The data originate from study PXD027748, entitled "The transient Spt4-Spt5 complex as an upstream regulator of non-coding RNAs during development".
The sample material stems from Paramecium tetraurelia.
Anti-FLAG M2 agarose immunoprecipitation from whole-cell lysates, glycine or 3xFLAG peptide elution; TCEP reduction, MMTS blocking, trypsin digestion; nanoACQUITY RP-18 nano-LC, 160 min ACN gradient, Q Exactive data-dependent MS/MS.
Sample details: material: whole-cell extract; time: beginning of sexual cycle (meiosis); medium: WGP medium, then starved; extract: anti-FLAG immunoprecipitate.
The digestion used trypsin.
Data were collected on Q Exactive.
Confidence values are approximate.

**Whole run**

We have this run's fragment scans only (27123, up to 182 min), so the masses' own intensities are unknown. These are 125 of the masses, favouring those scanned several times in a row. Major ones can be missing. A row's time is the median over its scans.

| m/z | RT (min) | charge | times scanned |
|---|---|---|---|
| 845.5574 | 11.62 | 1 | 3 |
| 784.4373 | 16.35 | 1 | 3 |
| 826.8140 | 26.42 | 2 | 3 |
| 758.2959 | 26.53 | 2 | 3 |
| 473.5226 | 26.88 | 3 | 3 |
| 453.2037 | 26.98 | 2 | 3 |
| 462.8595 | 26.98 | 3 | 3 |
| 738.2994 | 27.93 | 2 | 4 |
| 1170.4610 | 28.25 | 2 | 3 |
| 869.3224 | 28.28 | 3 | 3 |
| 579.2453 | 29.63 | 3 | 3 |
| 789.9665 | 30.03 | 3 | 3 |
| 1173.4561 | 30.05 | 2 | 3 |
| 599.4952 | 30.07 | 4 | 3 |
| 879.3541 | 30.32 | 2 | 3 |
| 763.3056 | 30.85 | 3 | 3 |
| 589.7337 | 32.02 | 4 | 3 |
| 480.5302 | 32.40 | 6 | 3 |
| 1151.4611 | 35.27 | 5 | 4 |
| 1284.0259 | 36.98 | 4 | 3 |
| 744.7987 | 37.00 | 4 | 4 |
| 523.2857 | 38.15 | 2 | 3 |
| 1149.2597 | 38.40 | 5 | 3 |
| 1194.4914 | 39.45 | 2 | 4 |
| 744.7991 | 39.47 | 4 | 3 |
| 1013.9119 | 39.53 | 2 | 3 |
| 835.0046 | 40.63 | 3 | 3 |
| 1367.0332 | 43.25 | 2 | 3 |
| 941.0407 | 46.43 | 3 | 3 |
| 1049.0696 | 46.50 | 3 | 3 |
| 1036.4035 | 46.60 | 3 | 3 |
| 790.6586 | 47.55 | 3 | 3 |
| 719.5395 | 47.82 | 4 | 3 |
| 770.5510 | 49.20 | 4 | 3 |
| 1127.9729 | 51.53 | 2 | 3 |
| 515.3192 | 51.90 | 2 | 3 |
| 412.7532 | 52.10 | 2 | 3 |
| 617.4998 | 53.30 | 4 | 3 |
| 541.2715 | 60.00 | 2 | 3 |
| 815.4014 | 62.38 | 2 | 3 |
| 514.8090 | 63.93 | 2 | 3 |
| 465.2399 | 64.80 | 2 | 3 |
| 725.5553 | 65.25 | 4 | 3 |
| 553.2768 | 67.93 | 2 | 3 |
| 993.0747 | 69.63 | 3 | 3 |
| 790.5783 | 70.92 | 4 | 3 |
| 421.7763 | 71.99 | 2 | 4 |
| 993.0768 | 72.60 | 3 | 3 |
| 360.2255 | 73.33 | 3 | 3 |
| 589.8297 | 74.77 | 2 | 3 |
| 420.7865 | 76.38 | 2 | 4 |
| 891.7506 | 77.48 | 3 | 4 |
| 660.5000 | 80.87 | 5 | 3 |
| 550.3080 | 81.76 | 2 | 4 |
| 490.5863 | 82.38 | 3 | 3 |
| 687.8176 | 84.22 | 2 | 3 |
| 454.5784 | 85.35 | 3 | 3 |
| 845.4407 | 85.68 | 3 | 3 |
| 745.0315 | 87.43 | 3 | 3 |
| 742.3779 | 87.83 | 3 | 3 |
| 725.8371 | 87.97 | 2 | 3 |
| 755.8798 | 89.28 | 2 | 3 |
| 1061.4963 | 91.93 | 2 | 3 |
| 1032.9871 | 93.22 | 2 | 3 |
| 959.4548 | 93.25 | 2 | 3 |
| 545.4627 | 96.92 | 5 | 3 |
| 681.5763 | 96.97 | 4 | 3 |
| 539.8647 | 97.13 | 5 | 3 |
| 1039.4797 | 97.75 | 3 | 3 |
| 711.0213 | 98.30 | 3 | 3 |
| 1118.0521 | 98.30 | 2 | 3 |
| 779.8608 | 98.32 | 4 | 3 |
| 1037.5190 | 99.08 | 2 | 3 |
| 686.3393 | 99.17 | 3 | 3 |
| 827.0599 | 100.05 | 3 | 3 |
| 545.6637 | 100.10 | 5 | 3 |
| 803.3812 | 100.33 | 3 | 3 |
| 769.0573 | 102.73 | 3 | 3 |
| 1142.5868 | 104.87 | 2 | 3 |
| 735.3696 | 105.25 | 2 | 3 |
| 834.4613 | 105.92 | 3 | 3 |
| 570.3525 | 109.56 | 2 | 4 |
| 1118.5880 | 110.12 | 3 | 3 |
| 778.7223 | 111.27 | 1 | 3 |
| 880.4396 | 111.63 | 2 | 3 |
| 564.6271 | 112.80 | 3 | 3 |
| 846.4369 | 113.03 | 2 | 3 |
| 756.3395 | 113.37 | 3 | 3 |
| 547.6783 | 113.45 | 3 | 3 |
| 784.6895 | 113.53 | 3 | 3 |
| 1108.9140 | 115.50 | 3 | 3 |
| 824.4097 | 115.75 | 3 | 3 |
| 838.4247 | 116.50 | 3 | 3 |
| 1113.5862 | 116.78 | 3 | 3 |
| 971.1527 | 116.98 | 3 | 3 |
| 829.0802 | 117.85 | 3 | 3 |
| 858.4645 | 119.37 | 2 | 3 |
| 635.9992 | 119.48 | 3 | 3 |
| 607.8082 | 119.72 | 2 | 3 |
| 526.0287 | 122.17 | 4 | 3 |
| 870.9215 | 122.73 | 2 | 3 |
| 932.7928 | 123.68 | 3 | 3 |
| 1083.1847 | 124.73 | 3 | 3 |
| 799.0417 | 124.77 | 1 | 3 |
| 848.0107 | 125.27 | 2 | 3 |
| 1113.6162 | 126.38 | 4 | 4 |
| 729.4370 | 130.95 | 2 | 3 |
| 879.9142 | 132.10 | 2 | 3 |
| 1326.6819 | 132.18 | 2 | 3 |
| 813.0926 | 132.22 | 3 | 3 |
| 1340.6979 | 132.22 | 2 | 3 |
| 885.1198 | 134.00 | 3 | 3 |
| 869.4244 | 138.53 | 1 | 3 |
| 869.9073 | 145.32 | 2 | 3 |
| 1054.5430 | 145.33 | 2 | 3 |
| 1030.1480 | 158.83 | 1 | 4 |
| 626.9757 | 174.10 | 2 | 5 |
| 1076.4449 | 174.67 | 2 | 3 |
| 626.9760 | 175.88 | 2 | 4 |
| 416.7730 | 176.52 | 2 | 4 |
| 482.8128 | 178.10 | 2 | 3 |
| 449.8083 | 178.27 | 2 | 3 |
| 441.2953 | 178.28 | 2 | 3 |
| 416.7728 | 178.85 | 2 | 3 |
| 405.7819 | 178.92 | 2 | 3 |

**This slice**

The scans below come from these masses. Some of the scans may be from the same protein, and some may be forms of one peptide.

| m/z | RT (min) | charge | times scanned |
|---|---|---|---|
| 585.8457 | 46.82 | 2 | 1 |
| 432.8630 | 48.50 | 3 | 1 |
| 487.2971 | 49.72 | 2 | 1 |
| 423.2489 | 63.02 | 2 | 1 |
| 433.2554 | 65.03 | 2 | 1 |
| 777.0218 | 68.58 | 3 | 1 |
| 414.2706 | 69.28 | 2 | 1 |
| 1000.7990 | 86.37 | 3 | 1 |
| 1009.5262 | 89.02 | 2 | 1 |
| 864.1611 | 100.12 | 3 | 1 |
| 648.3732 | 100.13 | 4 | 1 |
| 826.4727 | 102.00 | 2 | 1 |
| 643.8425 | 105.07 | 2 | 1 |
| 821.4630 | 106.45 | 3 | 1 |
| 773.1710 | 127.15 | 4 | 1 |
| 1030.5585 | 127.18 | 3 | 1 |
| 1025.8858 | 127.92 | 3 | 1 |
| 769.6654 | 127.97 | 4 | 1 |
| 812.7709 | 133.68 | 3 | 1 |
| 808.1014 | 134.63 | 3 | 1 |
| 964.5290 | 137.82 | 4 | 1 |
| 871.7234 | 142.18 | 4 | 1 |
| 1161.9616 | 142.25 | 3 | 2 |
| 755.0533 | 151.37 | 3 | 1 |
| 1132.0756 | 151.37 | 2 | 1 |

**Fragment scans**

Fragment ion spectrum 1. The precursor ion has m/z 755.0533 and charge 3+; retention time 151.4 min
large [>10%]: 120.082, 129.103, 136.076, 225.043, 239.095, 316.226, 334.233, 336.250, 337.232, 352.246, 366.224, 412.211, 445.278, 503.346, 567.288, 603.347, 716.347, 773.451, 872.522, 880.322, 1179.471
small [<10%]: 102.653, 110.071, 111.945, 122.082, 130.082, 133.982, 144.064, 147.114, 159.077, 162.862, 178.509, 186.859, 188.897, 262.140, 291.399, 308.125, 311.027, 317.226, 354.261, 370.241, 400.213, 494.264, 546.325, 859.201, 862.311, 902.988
ID: SGETEDNFIADLVVGLGTGQIK (prob. 0.90)
Assignments:
  120.082 imm. F
  129.103 y1-H2O+
  147.114 y1+
  159.077 int. GT
  445.278 y4+
  546.325 y5+
  603.347 y6+
  773.451 y8+
  862.311 b8-H2O+
  872.522 y9+
  880.322 b8+
  1179.471 b11+

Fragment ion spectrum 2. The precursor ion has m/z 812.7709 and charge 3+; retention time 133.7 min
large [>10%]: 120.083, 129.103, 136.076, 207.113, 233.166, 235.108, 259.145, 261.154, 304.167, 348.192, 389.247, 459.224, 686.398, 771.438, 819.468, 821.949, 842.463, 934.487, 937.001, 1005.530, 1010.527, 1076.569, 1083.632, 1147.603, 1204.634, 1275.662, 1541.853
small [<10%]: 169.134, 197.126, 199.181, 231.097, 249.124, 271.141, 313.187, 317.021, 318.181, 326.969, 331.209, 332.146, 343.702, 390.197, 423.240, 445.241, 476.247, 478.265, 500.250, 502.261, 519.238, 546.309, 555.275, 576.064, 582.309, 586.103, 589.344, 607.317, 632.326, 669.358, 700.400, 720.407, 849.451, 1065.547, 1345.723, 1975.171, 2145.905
ID: VGFIFTETPVFDLKPIIEENK (prob. 0.99)
Assignments:
  120.083 imm. F
  129.103 a2+
  169.134 int. PV-CO
  197.126 int. PV
  231.097 int. TE
  249.124 int. FT
  261.154 y2+
  304.167 b3+
  318.181 int. GFI
  332.146 int. TET
  390.197 y3+
  445.241 int. TPVF
  459.224 int. PVFD
  519.238 y4+
  546.309 b5-H2O+
  582.309 int. PIIEE
  632.326 y5+
  700.400 int. PVFDLK
  771.438 y13++
  821.949 y14++
  842.463 y7+
  937.001 y16++
  1010.527 y17++
  1083.632 y9+
  1345.723 y11+
  1541.853 y13+

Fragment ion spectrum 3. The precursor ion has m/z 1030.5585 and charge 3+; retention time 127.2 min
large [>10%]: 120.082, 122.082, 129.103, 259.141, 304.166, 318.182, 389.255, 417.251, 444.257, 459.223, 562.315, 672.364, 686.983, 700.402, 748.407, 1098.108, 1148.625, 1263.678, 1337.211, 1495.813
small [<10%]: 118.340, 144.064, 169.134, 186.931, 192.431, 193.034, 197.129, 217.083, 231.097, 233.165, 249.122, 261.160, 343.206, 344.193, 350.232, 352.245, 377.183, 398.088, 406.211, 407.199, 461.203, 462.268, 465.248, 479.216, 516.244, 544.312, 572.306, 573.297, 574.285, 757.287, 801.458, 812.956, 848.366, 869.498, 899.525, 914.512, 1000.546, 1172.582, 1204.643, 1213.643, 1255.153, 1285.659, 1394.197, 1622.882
Relative to scan 2, this peptide measures about 653.36 Da heavier. Shared peaks include that scan's b3+. Shifted by that mass, divided by the ion's charge: scan 2's y2+ to 914.512 (y8+ here), y4+ to 1172.582 (y10+ here), y7+ to 1495.813 (y13+ here), y13++ to 1098.108 (y19++ here), y14++ to 1148.625 (y20++ here).
ID: VGFIFTETPVFDLKPIIEENKVETPAR (prob. 0.99)
Assignments:
  120.082 imm. F
  129.103 a2+
  169.134 int. PV-CO
  197.129 int. PV
  231.097 int. TE
  233.165 int. FI-CO
  249.122 int. FT
  261.160 int. FI
  304.166 b3+
  318.182 int. GFI
  343.206 y3+
  389.255 a4+
  417.251 b4+
  444.257 y4+
  459.223 int. PVFD
  465.248 int. GFIF
  479.216 int. FTET
  572.306 int. PVFDL
  573.297 y5+
  672.364 y6+
  700.402 int. PVFDLK
  748.407 y13++
  914.512 y8+
  1098.108 y19++
  1148.625 y20++
  1172.582 y10+
  1204.643 y21-NH3++
  1255.153 y22-NH3++
  1263.678 y22++
  1285.659 y11+
  1337.211 y23++
  1495.813 y13+

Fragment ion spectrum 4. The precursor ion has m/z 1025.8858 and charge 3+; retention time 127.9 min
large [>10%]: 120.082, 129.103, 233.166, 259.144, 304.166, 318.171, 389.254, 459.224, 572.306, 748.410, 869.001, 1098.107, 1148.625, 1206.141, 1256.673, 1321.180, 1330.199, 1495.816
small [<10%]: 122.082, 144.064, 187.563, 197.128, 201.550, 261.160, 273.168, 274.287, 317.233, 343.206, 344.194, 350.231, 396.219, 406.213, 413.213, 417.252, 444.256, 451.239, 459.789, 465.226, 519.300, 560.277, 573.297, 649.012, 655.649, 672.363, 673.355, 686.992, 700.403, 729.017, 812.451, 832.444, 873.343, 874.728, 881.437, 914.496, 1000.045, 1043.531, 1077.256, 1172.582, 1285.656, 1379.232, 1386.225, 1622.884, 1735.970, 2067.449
ID: VGFIFTDTPVFDLKPIIEENKVETPAR (prob. 0.99)
Assignments:
  120.082 imm. F
  129.103 a2+
  197.128 int. PV
  233.166 int. FI-CO
  261.160 int. FI
  304.166 b3+
  343.206 y3+
  344.194 int. PVF
  389.254 a4+
  417.252 b4+
  444.256 y4+
  459.224 int. PVFD
  572.306 int. PVFDL
  573.297 y5+
  672.363 y6+
  700.403 int. PVFDLK
  748.410 y13++
  812.451 y14++
  869.001 y15++
  881.437 b8+
  914.496 y8+
  1000.045 y17++
  1043.531 y9+
  1098.107 y19++
  1148.625 y20++
  1172.582 y10+
  1206.141 y21++
  1256.673 y22++
  1285.656 y11+
  1321.180 y23-H2O++
  1330.199 y23++
  1495.816 y13+

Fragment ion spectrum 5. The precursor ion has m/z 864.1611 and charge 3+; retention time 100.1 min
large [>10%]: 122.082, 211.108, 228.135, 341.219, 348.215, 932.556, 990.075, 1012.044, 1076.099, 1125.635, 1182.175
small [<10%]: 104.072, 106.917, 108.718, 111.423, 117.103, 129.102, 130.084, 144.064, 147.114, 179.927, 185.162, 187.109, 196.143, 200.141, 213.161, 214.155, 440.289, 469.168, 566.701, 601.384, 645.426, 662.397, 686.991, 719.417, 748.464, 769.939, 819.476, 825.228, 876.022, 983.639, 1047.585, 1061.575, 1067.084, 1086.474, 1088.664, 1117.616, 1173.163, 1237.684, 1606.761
ID: VQIVGDDLLVTNPIRVQEAINRK (prob. 0.99)
Assignments:
  129.102 y1-H2O+
  130.084 y1-NH3+
  147.114 y1+
  200.141 a2+
  211.108 b2-NH3+
  213.161 int. IV
  228.135 b2+
  341.219 b3+
  440.289 b4+
  601.384 y5+
  662.397 y11++
  719.417 y12++
  769.939 y13++
  819.476 y14++
  876.022 y15++
  932.556 y16++
  990.075 y17++
  1047.585 y18++
  1067.084 y19-H2O++
  1076.099 y19++
  1125.635 y20++
  1173.163 y21-H2O++
  1182.175 y21++
  1237.684 y22-NH3++

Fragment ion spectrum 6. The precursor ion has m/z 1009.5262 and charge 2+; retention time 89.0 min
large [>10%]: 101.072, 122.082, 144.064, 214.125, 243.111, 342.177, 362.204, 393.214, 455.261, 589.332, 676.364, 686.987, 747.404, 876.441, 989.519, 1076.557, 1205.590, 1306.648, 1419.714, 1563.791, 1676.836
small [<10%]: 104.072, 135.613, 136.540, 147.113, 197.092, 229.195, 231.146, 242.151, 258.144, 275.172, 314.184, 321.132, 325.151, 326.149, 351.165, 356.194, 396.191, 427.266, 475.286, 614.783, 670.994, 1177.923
ID: VNQIGSLTESIEASNLSQK (prob. 0.99)
Assignments:
  101.072 imm. Q
  147.113 y1+
  197.092 b2-NH3+
  242.151 int. QI
  243.111 int. NQ
  258.144 y2-NH3+
  275.172 y2+
  314.184 a3+
  325.151 b3-NH3+
  342.177 b3+
  356.194 int. NQI
  362.204 y3+
  427.266 a4+
  455.261 b4+
  475.286 y4+
  589.332 y5+
  676.364 y6+
  747.404 y7+
  876.441 y8+
  989.519 y9+
  1076.557 y10+
  1205.590 y11+
  1306.648 y12+
  1419.714 y13+
  1563.791 y15+

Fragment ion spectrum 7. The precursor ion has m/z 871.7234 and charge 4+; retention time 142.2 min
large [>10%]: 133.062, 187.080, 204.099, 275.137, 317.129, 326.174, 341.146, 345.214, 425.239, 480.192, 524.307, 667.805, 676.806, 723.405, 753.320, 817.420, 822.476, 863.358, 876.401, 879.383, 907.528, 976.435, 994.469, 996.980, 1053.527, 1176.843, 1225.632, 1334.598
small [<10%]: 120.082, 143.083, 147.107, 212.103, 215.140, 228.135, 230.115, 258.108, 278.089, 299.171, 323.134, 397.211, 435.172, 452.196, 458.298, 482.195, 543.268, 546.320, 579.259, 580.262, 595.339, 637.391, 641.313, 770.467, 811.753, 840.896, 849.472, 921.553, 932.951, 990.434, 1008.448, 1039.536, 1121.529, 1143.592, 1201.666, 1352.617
ID: VGAVAPIDVVIPPGPTGMDPASIQFFHALQIPTK (prob. 0.90)
Assignments:
  120.082 imm. F
  228.135 b3+
  299.171 int. GAVA
  326.174 int. PID
  345.214 y3+
  397.211 int. APID
  425.239 int. PIDV
  458.298 y4+
  524.307 int. PIDVV
  637.391 int. PIDVVI
  723.405 b8+
  770.467 y7+
  817.420 y23+++
  822.476 b9+
  849.472 y15++
  907.528 y8+
  921.553 b10+
  1201.666 y10+
  1225.632 y23++

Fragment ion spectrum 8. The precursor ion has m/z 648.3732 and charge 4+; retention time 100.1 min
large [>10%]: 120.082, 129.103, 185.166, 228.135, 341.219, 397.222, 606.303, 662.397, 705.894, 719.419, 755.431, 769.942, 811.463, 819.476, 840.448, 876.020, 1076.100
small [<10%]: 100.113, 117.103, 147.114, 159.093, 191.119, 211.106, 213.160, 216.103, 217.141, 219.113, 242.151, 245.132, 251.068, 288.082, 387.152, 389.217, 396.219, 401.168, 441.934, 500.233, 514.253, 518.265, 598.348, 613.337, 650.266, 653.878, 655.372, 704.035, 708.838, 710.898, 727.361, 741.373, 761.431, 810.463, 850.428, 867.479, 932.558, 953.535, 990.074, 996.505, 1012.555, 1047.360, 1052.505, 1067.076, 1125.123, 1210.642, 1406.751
Same neutral mass as scan 5, at another charge and at about the same time. The peaks in common include scan 5's y11++, y12++, y13++, y14++, y15++, y16++, y17++ and y19++.
ID: VQIVGDDLLVTNPIRVQEAINRK (prob. 0.99)
Assignments:
  129.103 y1-H2O+
  147.114 y1+
  185.166 int. IV-CO
  211.106 b2-NH3+
  213.160 int. IV
  228.135 b2+
  242.151 int. QI
  288.082 int. GDD
  341.219 b3+
  387.152 int. VGDD
  401.168 int. GDDL
  441.934 y11+++
  653.878 y11-NH3++
  662.397 y11++
  719.419 y12++
  727.361 b7+
  761.431 y13-NH3++
  769.942 y13++
  819.476 y14++
  840.448 b8+
  876.020 y15++
  932.558 y16++
  953.535 b9+
  990.074 y17++
  1076.100 y19++

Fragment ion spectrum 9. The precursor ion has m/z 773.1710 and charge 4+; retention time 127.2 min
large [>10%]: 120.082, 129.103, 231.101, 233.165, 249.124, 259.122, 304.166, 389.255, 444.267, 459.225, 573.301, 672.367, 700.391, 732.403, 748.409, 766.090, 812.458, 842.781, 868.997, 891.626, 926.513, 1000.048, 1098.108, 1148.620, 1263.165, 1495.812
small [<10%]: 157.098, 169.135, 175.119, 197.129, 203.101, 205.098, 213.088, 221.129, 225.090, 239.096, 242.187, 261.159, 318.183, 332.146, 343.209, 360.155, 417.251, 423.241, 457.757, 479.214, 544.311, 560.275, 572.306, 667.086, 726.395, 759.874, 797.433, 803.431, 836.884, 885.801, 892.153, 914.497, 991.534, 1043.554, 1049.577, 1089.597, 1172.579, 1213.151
Same neutral mass as scan 3, at another charge and at about the same time. The peaks in common include scan 3's y5+, y6+, y8+, y10+, y13+, y13++, y19++ and y20++.
ID: VGFIFTETPVFDLKPIIEENKVETPAR (prob. 0.99)
Assignments:
  120.082 imm. F
  129.103 a2+
  157.098 b2+
  169.135 int. PV-CO
  175.119 y1+
  197.129 int. PV
  205.098 int. GF
  221.129 int. FT-CO
  233.165 int. FI-CO
  242.187 int. LK
  249.124 int. FT
  261.159 int. FI
  304.166 b3+
  318.183 int. GFI
  332.146 int. TET
  343.209 y3+
  389.255 a4+
  417.251 b4+
  457.757 y8++
  459.225 int. PVFD
  479.214 int. FTET
  572.306 int. PVFDL
  573.301 y5+
  672.367 y6+
  732.403 y19+++
  748.409 y13++
  766.090 y20+++
  812.458 y14++
  842.781 y22+++
  868.997 y15++
  914.497 y8+
  926.513 y16++
  991.534 y17-NH3++
  1000.048 y17++
  1043.554 y9+
  1049.577 y18++
  1089.597 y19-NH3++
  1098.108 y19++
  1148.620 y20++
  1172.579 y10+
  1213.151 y21++
  1495.812 y13+

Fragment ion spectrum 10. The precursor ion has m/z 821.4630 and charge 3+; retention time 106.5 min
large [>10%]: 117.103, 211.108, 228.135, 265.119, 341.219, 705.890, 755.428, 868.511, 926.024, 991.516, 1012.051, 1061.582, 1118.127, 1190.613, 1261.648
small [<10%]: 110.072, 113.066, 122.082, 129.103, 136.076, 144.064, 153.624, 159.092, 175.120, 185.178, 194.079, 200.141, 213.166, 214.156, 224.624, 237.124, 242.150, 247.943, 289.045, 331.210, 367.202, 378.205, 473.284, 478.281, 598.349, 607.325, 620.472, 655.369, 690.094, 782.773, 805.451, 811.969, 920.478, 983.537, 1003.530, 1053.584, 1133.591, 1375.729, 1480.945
Relative to scan 5, this peptide measures about 128.09 Da lighter. Recurring here: that scan's b2+ and b3+. Moved by the same mass, divided by the ion's charge: that scan's y5+ to 473.284 (y4+ here), y11++ to 598.349 (y10++ here), y12++ to 655.369 (y11++ here), y13++ to 705.890 (y12++ here), y14++ to 755.428 (y13++ here).
ID: VQIVGDDLLVTNPIRVQEAINR (prob. 0.99)
Assignments:
  175.120 y1+
  200.141 a2+
  211.108 b2-NH3+
  214.156 int. QI-CO
  228.135 b2+
  242.150 int. QI
  341.219 b3+
  473.284 y4+
  598.349 y10++
  655.369 y11++
  705.890 y12++
  755.428 y13++
  811.969 y14++
  868.511 y15++
  926.024 y16++
  983.537 y17++
  1003.530 y18-NH3++
  1012.051 y18++
  1061.582 y19++
  1118.127 y20++

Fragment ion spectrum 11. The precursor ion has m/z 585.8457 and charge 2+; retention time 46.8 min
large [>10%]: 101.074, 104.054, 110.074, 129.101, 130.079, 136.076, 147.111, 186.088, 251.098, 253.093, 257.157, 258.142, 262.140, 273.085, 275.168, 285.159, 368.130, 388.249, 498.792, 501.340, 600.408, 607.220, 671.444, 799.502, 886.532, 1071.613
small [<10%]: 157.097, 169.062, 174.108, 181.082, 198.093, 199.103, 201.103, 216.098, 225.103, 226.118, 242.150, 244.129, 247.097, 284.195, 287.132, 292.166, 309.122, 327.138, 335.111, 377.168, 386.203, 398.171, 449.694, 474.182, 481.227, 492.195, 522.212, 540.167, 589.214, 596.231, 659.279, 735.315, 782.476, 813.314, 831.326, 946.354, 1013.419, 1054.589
ID: VGQSQAVLLQK (prob. 0.99)
Assignments:
  129.101 a2+
  147.111 y1+
  157.097 b2+
  186.088 int. GQ
  216.098 int. QS
  242.150 int. LQ
  257.157 a3+
  258.142 y2-NH3+
  275.168 y2+
  284.195 int. AVL
  285.159 b3+
  287.132 int. SQA
  386.203 int. SQAV
  388.249 y3+
  498.792 y9-H2O++
  501.340 y4+
  600.408 y5+
  671.444 y6+
  782.476 y7-NH3+
  799.502 y7+
  886.532 y8+
  1054.589 y10-NH3+
  1071.613 y10+

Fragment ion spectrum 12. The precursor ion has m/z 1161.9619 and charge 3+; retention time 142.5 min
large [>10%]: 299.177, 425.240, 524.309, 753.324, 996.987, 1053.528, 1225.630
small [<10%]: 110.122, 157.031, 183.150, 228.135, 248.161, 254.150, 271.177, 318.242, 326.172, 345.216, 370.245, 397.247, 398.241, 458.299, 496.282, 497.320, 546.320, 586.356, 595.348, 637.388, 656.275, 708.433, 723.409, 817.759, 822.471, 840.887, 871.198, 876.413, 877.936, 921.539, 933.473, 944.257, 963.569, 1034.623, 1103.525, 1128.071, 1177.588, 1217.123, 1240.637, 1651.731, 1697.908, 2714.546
The same neutral mass as scan 7, in a different charge state and at about the same time. Recurring here: scan 7's b3+, b8+, b9+, b10+, y3+, y4+ and y23++.
ID: VGAVAPIDVVIPPGPTGMDPASIQFFHALQIPTK (prob. 0.90)
Assignments:
  228.135 b3+
  248.161 y2+
  326.172 int. PID
  345.216 y3+
  370.245 a5+
  398.241 b5+
  425.240 int. PIDV
  458.299 y4+
  524.309 int. PIDVV
  586.356 y5+
  637.388 int. PIDVVI
  723.409 b8+
  822.471 b9+
  921.539 b10+
  1034.623 b11+
  1217.123 y23-NH3++
  1225.630 y23++

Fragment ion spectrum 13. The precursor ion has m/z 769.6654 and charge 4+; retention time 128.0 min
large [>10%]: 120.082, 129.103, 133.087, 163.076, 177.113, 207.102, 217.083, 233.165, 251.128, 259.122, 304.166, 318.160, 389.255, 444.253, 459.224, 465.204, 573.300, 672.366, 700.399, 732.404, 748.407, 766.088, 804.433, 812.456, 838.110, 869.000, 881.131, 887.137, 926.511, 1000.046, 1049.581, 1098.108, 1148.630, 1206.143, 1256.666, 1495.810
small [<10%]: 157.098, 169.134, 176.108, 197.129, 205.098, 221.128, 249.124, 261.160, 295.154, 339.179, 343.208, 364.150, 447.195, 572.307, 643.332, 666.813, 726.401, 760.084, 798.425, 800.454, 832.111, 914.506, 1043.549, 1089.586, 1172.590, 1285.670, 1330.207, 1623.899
Same neutral mass as scan 4, in a different charge state and at about the same time. The peaks in common include that scan's y14++, y15++, y17++, y19++, y20++, y21++, y22++ and y23++.
ID: VGFIFTDTPVFDLKPIIEENKVETPAR (prob. 0.99)
Assignments:
  120.082 imm. F
  129.103 a2+
  157.098 b2+
  169.134 int. PV-CO
  197.129 int. PV
  205.098 int. GF
  217.083 int. TD
  221.128 int. FT-CO
  233.165 int. FI-CO
  249.124 int. FT
  261.160 int. FI
  304.166 b3+
  343.208 y3+
  364.150 int. FTD
  444.253 y4+
  459.224 int. PVFD
  572.307 int. PVFDL
  573.300 y5+
  672.366 y6+
  700.399 int. PVFDLK
  732.404 y19+++
  748.407 y13++
  766.088 y20+++
  800.454 y7+
  804.433 y21+++
  812.456 y14++
  838.110 y22+++
  869.000 y15++
  887.137 y23+++
  914.506 y8+
  926.511 y16++
  1000.046 y17++
  1043.549 y9+
  1049.581 y18++
  1089.586 y19-NH3++
  1098.108 y19++
  1148.630 y20++
  1172.590 y10+
  1206.143 y21++
  1256.666 y22++
  1285.670 y11+
  1330.207 y23++
  1495.810 y13+
  1623.899 y14+

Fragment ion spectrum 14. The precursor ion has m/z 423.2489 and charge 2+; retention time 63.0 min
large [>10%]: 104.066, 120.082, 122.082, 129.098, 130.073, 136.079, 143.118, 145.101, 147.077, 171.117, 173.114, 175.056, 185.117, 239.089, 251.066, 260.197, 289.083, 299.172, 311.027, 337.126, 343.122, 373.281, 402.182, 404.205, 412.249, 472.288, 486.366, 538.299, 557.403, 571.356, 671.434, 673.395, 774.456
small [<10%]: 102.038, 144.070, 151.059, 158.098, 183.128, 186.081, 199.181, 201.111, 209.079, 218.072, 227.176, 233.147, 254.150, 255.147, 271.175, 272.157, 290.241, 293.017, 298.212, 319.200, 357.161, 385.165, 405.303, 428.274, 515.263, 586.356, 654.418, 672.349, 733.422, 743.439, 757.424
ID: ACNALLLK (prob. 0.99)
Assignments:
  175.056 b2+
  260.197 y2+
  373.281 y3+
  486.366 y4+
  557.403 y5+
  654.418 y6-NH3+
  757.424 y7-NH3+
  774.456 y7+

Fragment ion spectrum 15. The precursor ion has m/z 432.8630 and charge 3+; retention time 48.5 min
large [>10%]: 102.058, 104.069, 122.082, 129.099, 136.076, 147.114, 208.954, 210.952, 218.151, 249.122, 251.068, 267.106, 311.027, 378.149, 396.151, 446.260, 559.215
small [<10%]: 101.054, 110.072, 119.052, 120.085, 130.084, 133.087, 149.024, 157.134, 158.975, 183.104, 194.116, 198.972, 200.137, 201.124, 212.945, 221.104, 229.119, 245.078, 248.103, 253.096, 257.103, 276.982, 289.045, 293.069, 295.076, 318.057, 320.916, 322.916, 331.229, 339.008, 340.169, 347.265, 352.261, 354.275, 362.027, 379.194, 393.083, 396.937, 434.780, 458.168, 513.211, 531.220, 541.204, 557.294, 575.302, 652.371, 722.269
ID: EHEYYEDLAK (prob. 0.99)
Assignments:
  110.072 imm. H
  130.084 y1-NH3+
  136.076 imm. Y
  147.114 y1+
  200.137 y2-H2O+
  201.124 y2-NH3+
  218.151 y2+
  267.106 b2+
  331.229 y3+
  396.151 b3+
  446.260 y4+
  531.220 b8-H2O++
  541.204 b4-H2O+
  557.294 y5-H2O+
  559.215 b4+
  575.302 y5+
  722.269 b5+

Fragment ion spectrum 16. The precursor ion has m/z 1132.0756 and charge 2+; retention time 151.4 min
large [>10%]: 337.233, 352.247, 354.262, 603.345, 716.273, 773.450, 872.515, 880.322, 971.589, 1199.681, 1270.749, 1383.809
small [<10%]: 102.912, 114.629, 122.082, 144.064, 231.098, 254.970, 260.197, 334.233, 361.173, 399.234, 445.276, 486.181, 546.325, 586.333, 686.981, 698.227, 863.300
The same neutral mass as scan 1, in a different charge state and at about the same time. The peaks in common include that scan's b8+, y4+, y5+, y6+, y8+ and y9+.
ID: SGETEDNFIADLVVGLGTGQIK (prob. 0.90)
Assignments:
  231.098 int. ET
  260.197 y2+
  445.276 y4+
  486.181 b5-H2O+
  546.325 y5+
  603.345 y6+
  773.450 y8+
  863.300 b8-NH3+
  872.515 y9+
  880.322 b8+
  971.589 y10+
  1199.681 y12+
  1270.749 y13+
  1383.809 y14+

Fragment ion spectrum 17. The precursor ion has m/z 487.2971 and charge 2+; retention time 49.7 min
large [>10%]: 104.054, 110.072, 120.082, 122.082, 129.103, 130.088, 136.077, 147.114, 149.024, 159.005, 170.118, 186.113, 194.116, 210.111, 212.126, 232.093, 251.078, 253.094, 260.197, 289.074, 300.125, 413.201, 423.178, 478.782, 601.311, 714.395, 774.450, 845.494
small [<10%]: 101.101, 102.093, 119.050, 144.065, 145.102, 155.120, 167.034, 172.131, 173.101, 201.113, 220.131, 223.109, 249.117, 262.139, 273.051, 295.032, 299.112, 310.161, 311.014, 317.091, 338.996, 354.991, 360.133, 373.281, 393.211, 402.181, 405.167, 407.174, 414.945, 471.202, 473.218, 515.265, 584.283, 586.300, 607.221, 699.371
Against scan 14, this peptide measures about 128.10 Da heavier. Recurring here: that scan's y2+, y3+ and y7+.
ID: KACNALLLK (prob. 0.99)
Assignments:
  129.103 y1-H2O+
  130.088 y1-NH3+
  147.114 y1+
  260.197 y2+
  373.281 y3+
  471.202 b5-NH3+
  478.782 p-NH3++
  584.283 b6-NH3+
  601.311 b6+
  714.395 b7+
  774.450 y7+
  845.494 y8+

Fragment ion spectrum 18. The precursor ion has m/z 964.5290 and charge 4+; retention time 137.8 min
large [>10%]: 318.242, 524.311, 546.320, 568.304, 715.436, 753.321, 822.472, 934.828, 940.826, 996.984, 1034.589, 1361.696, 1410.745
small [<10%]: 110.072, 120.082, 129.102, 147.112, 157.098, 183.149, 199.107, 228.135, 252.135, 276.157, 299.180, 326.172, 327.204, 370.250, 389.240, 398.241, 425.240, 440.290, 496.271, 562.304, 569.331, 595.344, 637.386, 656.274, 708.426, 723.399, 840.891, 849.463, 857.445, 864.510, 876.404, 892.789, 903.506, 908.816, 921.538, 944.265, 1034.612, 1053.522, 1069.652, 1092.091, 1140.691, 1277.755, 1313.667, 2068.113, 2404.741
ID: VGAVAPIDVVIPPGPTGMDPASIQFFHALQIPTKIEK picked at isotope +1 (prob. 0.99)
Assignments:
  110.072 imm. H
  120.082 imm. F
  129.102 a2+
  147.112 y1+
  157.098 b2+
  199.107 int. PT
  228.135 b3+
  252.135 int. PPG
  276.157 y2+
  326.172 int. PID
  327.204 b4+
  389.240 y3+
  398.241 b5+
  425.240 int. PIDV
  524.311 int. PIDVV
  569.331 int. PTKIE
  715.436 y6+
  723.399 b8+
  822.472 b9+
  921.538 b10+
  940.826 y26+++
  1034.589 y18++
  1034.612 b11+
  1069.652 y9+
  1092.091 y19++
  1140.691 y10+
  1277.755 y11+
  1313.667 y24++
  1410.745 y26++

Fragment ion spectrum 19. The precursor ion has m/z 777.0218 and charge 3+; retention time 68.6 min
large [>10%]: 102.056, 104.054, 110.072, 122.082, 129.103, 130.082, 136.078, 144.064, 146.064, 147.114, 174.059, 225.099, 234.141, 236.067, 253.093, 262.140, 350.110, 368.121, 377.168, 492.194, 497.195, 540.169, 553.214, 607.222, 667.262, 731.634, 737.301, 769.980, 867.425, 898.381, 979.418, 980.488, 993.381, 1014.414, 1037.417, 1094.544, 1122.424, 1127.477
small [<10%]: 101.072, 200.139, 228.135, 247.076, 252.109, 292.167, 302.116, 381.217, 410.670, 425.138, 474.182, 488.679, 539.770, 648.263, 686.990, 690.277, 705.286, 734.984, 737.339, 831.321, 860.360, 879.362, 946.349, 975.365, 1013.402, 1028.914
ID: (ac)-MQNHNPNDELNLENDKFSK (prob. 0.99)
Assignments:
  101.072 imm. Q
  102.056 imm. E
  104.054 imm. M
  110.072 imm. H
  129.103 y1-H2O+
  146.064 a1+
  147.114 y1+
  174.059 b1+
  234.141 y2+
  302.116 b2+
  381.217 y3+
  488.679 b8-NH3++
  497.195 b8++
  553.214 b4+
  667.262 b5+
  860.360 b7-H2O+
  867.425 y7+
  975.365 b8-H2O+
  980.488 y8+
  993.381 b8+
  1094.544 y9+
  1122.424 b9+

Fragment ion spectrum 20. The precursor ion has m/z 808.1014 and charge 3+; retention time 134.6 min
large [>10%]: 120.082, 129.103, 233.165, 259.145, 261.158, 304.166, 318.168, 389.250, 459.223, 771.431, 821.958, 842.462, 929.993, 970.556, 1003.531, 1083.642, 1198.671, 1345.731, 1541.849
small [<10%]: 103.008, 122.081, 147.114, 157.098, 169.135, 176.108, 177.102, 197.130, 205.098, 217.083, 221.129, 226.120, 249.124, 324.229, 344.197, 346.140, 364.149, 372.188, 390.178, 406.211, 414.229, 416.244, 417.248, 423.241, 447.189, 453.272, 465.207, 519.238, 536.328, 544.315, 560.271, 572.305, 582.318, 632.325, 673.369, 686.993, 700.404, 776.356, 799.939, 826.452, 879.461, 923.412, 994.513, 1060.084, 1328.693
Against scan 13, the neutral mass is about 653.35 Da lighter. Recurring here: scan 13's b2+ and b3+. Shifted by that mass: that scan's y8+ to 261.158 (y2+ here), y10+ to 519.238 (y4+ here), y11+ to 632.325 (y5+ here), y13+ to 842.462 (y7+ here), y14+ to 970.556 (y8+ here).
ID: VGFIFTDTPVFDLKPIIEENK (prob. 0.99)
Assignments:
  120.082 imm. F
  129.103 a2+
  147.114 y1+
  157.098 b2+
  169.135 int. PV-CO
  177.102 int. GF-CO
  197.130 int. PV
  205.098 int. GF
  217.083 int. TD
  221.129 int. FT-CO
  249.124 int. FT
  261.158 y2+
  304.166 b3+
  324.229 int. PII
  344.197 int. PVF
  346.140 int. FTD-H2O
  364.149 int. FTD
  372.188 y3-H2O+
  417.248 b4+
  453.272 int. PIIE
  459.223 int. PVFD
  519.238 y4+
  572.305 int. PVFDL
  632.325 y5+
  673.369 y11++
  700.404 int. PVFDLK
  771.431 y13++
  821.958 y14++
  842.462 y7+
  879.461 y15++
  929.993 y16++
  970.556 y8+
  994.513 y17-H2O++
  1003.531 y17++
  1060.084 y18++
  1083.642 y9+
  1198.671 y10+
  1328.693 y11-NH3+
  1345.731 y11+
  1541.849 y13+

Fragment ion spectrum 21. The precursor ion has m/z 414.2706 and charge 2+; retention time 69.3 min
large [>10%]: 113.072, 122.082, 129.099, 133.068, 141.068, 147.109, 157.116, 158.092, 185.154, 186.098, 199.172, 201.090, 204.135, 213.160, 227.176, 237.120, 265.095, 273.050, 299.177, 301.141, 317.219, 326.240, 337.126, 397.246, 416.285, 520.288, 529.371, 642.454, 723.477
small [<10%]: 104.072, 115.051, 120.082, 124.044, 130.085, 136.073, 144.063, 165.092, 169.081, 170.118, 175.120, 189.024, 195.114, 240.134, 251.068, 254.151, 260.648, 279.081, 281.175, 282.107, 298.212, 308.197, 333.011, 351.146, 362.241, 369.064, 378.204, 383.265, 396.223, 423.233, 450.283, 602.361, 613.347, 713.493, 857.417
ID: NALLVIGK (prob. 0.99)
Assignments:
  130.085 y1-NH3+
  158.092 a2+
  204.135 y2+
  298.212 int. ALL
  317.219 y3+
  383.265 int. LVIG
  416.285 y4+
  529.371 y5+
  642.454 y6+
  713.493 y7+

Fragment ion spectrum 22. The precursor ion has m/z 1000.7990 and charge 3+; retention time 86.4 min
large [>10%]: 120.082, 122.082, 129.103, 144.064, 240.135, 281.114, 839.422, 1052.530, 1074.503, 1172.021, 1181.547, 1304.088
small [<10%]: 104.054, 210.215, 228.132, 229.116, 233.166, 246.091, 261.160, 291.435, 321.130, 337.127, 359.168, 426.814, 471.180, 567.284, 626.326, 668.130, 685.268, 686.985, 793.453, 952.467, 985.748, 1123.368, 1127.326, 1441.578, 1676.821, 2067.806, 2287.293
ID: VEEKPAAQQAPAKAEEPEEDVDMGGLFD (prob. 0.90)
Assignments:
  104.054 imm. M
  120.082 imm. F
  228.132 int. GGL
  229.116 b2+
  246.091 int. MGG
  261.160 int. LF
  281.114 y2+
  567.284 int. PAAQQA
  839.422 b16++
  952.467 b18++
  1052.530 b10+
  1074.503 b20++
  1181.547 b22++
  1304.088 b25++

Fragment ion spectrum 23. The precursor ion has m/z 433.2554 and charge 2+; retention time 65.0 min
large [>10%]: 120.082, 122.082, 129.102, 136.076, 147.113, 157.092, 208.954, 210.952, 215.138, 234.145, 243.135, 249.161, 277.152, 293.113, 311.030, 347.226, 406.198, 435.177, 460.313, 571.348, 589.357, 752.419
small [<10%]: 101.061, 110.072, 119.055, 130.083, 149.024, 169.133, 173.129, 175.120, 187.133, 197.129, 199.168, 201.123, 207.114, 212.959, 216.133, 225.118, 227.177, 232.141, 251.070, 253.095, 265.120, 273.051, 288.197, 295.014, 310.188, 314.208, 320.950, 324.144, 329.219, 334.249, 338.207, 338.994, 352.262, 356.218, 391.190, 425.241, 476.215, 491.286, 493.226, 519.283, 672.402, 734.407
ID: IYELLSK (prob. 0.98)
Assignments:
  129.102 y1-H2O+
  136.076 imm. Y
  147.113 y1+
  173.129 int. LS-CO
  201.123 int. LS
  215.138 int. EL-CO
  216.133 y2-H2O+
  227.177 int. LL
  234.145 y2+
  243.135 int. EL
  249.161 a2+
  265.120 int. YE-CO
  277.152 b2+
  293.113 int. YE
  314.208 int. LLS
  329.219 y3-H2O+
  338.207 int. ELL-H2O
  347.226 y3+
  356.218 int. ELL
  406.198 b3+
  460.313 y4+
  491.286 a4+
  519.283 b4+
  571.348 y5-H2O+
  589.357 y5+
  734.407 y6-H2O+
  752.419 y6+

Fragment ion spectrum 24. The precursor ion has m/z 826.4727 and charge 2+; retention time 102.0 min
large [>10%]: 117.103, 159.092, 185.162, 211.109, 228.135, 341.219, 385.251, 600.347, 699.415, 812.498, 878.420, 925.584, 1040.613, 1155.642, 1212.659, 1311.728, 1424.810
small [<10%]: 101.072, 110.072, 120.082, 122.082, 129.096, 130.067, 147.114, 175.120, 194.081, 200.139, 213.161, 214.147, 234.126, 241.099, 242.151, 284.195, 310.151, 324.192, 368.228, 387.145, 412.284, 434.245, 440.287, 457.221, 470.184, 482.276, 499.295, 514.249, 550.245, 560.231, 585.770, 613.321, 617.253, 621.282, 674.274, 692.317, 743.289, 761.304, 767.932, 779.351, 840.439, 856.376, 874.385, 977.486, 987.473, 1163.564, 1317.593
Against scan 10, this peptide measures about 810.44 Da lighter. Shared peaks include scan 10's b2+, b3+ and y1+.
ID: VQIVGDDLLVTNPIR (prob. 0.99)
Assignments:
  101.072 imm. Q
  175.120 y1+
  200.139 a2+
  211.109 b2-NH3+
  213.161 int. IV
  228.135 b2+
  242.151 int. QI
  324.192 b3-NH3+
  341.219 b3+
  368.228 y3-NH3+
  440.287 b4+
  482.276 y4-NH3+
  499.295 y4+
  600.347 y5+
  699.415 y6+
  767.932 y14-H2O++
  812.498 y7+
  840.439 b8+
  925.584 y8+
  1040.613 y9+
  1155.642 y10+
  1212.659 y11+
  1311.728 y12+
  1424.810 y13+

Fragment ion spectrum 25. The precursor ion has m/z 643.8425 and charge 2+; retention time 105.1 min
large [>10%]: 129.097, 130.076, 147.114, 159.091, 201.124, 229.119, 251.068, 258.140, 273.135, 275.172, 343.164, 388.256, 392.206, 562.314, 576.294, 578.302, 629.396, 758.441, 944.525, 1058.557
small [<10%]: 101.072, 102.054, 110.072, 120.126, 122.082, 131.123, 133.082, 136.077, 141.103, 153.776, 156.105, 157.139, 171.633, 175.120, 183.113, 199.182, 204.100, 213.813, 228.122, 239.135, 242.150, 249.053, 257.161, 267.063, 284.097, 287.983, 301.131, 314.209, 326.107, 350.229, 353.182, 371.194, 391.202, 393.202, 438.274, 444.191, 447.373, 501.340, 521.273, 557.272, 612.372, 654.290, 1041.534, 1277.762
ID: DINWEQLIQK (prob. 0.99)
Assignments:
  101.072 imm. Q
  102.054 imm. E
  147.114 y1+
  159.091 imm. W
  201.124 a2+
  229.119 b2+
  242.150 int. QL
  257.161 y2-H2O+
  258.140 y2-NH3+
  273.135 int. NW-CO
  275.172 y2+
  301.131 int. NW
  343.164 b3+
  353.182 int. EQL-H2O
  371.194 int. EQL
  388.256 y3+
  444.191 int. WEQ
  501.340 y4+
  521.273 y8-NH3++
  557.272 int. WEQL
  612.372 y5-NH3+
  629.396 y5+
  758.441 y6+
  944.525 y7+
  1041.534 y8-NH3+
  1058.557 y8+

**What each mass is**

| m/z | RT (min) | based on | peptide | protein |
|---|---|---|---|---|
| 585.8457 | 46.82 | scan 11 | VGQSQAVLLQK | 60S acidic ribosomal protein P0 (A0DDF2) |
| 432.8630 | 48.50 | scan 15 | EHEYYEDLAK | 60S acidic ribosomal protein P0 (A0DDF2) |
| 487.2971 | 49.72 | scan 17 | KACNALLLK | phosphopyruvate hydratase (Q3SEA7) |
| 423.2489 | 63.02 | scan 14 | ACNALLLK | phosphopyruvate hydratase (Q3SEA7) |
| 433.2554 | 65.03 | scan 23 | IYELLSK | 60S acidic ribosomal protein P0 (A0DDF2) |
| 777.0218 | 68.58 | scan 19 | (ac)-MQNHNPNDELNLENDKFSK | non-specific serine/threonine protein kinase (A0DJV5) |
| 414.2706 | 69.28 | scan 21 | NALLVIGK | 60S acidic ribosomal protein P0 (A0DDF2) |
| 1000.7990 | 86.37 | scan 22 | VEEKPAAQQAPAKAEEPEEDVDMGGLFD | 60S acidic ribosomal protein P0 (A0DDF2) |
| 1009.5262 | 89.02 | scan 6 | VNQIGSLTESIEASNLSQK | phosphopyruvate hydratase (Q3SEA7) |
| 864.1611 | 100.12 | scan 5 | VQIVGDDLLVTNPIRVQEAINRK | phosphopyruvate hydratase (Q3SEA7) |
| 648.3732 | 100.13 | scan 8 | VQIVGDDLLVTNPIRVQEAINRK | phosphopyruvate hydratase (Q3SEA7) |
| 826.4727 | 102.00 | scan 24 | VQIVGDDLLVTNPIR | phosphopyruvate hydratase (Q3SEA7) |
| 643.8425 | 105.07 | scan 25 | DINWEQLIQK | non-specific serine/threonine protein kinase (A0DJV5) |
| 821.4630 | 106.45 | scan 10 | VQIVGDDLLVTNPIRVQEAINR | phosphopyruvate hydratase (Q3SEA7) |
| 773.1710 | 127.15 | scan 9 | VGFIFTETPVFDLKPIIEENKVETPAR | a variant or close relative of 60S acidic ribosomal protein P0 (A0DDF2) |
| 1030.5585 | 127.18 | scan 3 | VGFIFTETPVFDLKPIIEENKVETPAR | a variant or close relative of 60S acidic ribosomal protein P0 (A0DDF2) |
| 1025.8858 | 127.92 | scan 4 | VGFIFTDTPVFDLKPIIEENKVETPAR | 60S acidic ribosomal protein P0 (A0DDF2) |
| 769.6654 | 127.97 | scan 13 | VGFIFTDTPVFDLKPIIEENKVETPAR | 60S acidic ribosomal protein P0 (A0DDF2) |
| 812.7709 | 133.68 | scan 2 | VGFIFTETPVFDLKPIIEENK | a variant or close relative of 60S acidic ribosomal protein P0 (A0DDF2) |
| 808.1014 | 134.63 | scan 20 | VGFIFTDTPVFDLKPIIEENK | 60S acidic ribosomal protein P0 (A0DDF2) |
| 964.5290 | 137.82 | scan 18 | VGAVAPIDVVIPPGPTGMDPASIQFFHALQIPTKIEK picked at isotope +1 | 60S acidic ribosomal protein P0 (A0DDF2) |
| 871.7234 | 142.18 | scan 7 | VGAVAPIDVVIPPGPTGMDPASIQFFHALQIPTK | 60S acidic ribosomal protein P0 (A0DDF2) |
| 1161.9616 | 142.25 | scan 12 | VGAVAPIDVVIPPGPTGMDPASIQFFHALQIPTK | 60S acidic ribosomal protein P0 (A0DDF2) |
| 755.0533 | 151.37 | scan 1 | SGETEDNFIADLVVGLGTGQIK | phosphopyruvate hydratase (Q3SEA7) |
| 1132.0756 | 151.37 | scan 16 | SGETEDNFIADLVVGLGTGQIK | phosphopyruvate hydratase (Q3SEA7) |

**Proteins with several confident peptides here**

- Scans 1, 5, 6, 8, 10, 14, 16, 17 and 24: 7 peptides of phosphopyruvate hydratase (GSPATT00019191001, Q3SEA7). These scans cover residues 329-378 and 389-410 of its 449 residues.
- Scans 2, 3, 4, 7, 9, 11, 12, 13, 15, 18, 20, 21, 22 and 23: 11 peptides of 60S acidic ribosomal protein P0 (GSPATT00015928001, A0DDF2) or of its close relatives.
- Scans 19 and 25: 2 peptides of non-specific serine/threonine protein kinase (GSPATT00017666001, A0DJV5). These scans cover residues 1-19 and 454-463 of its 513 residues.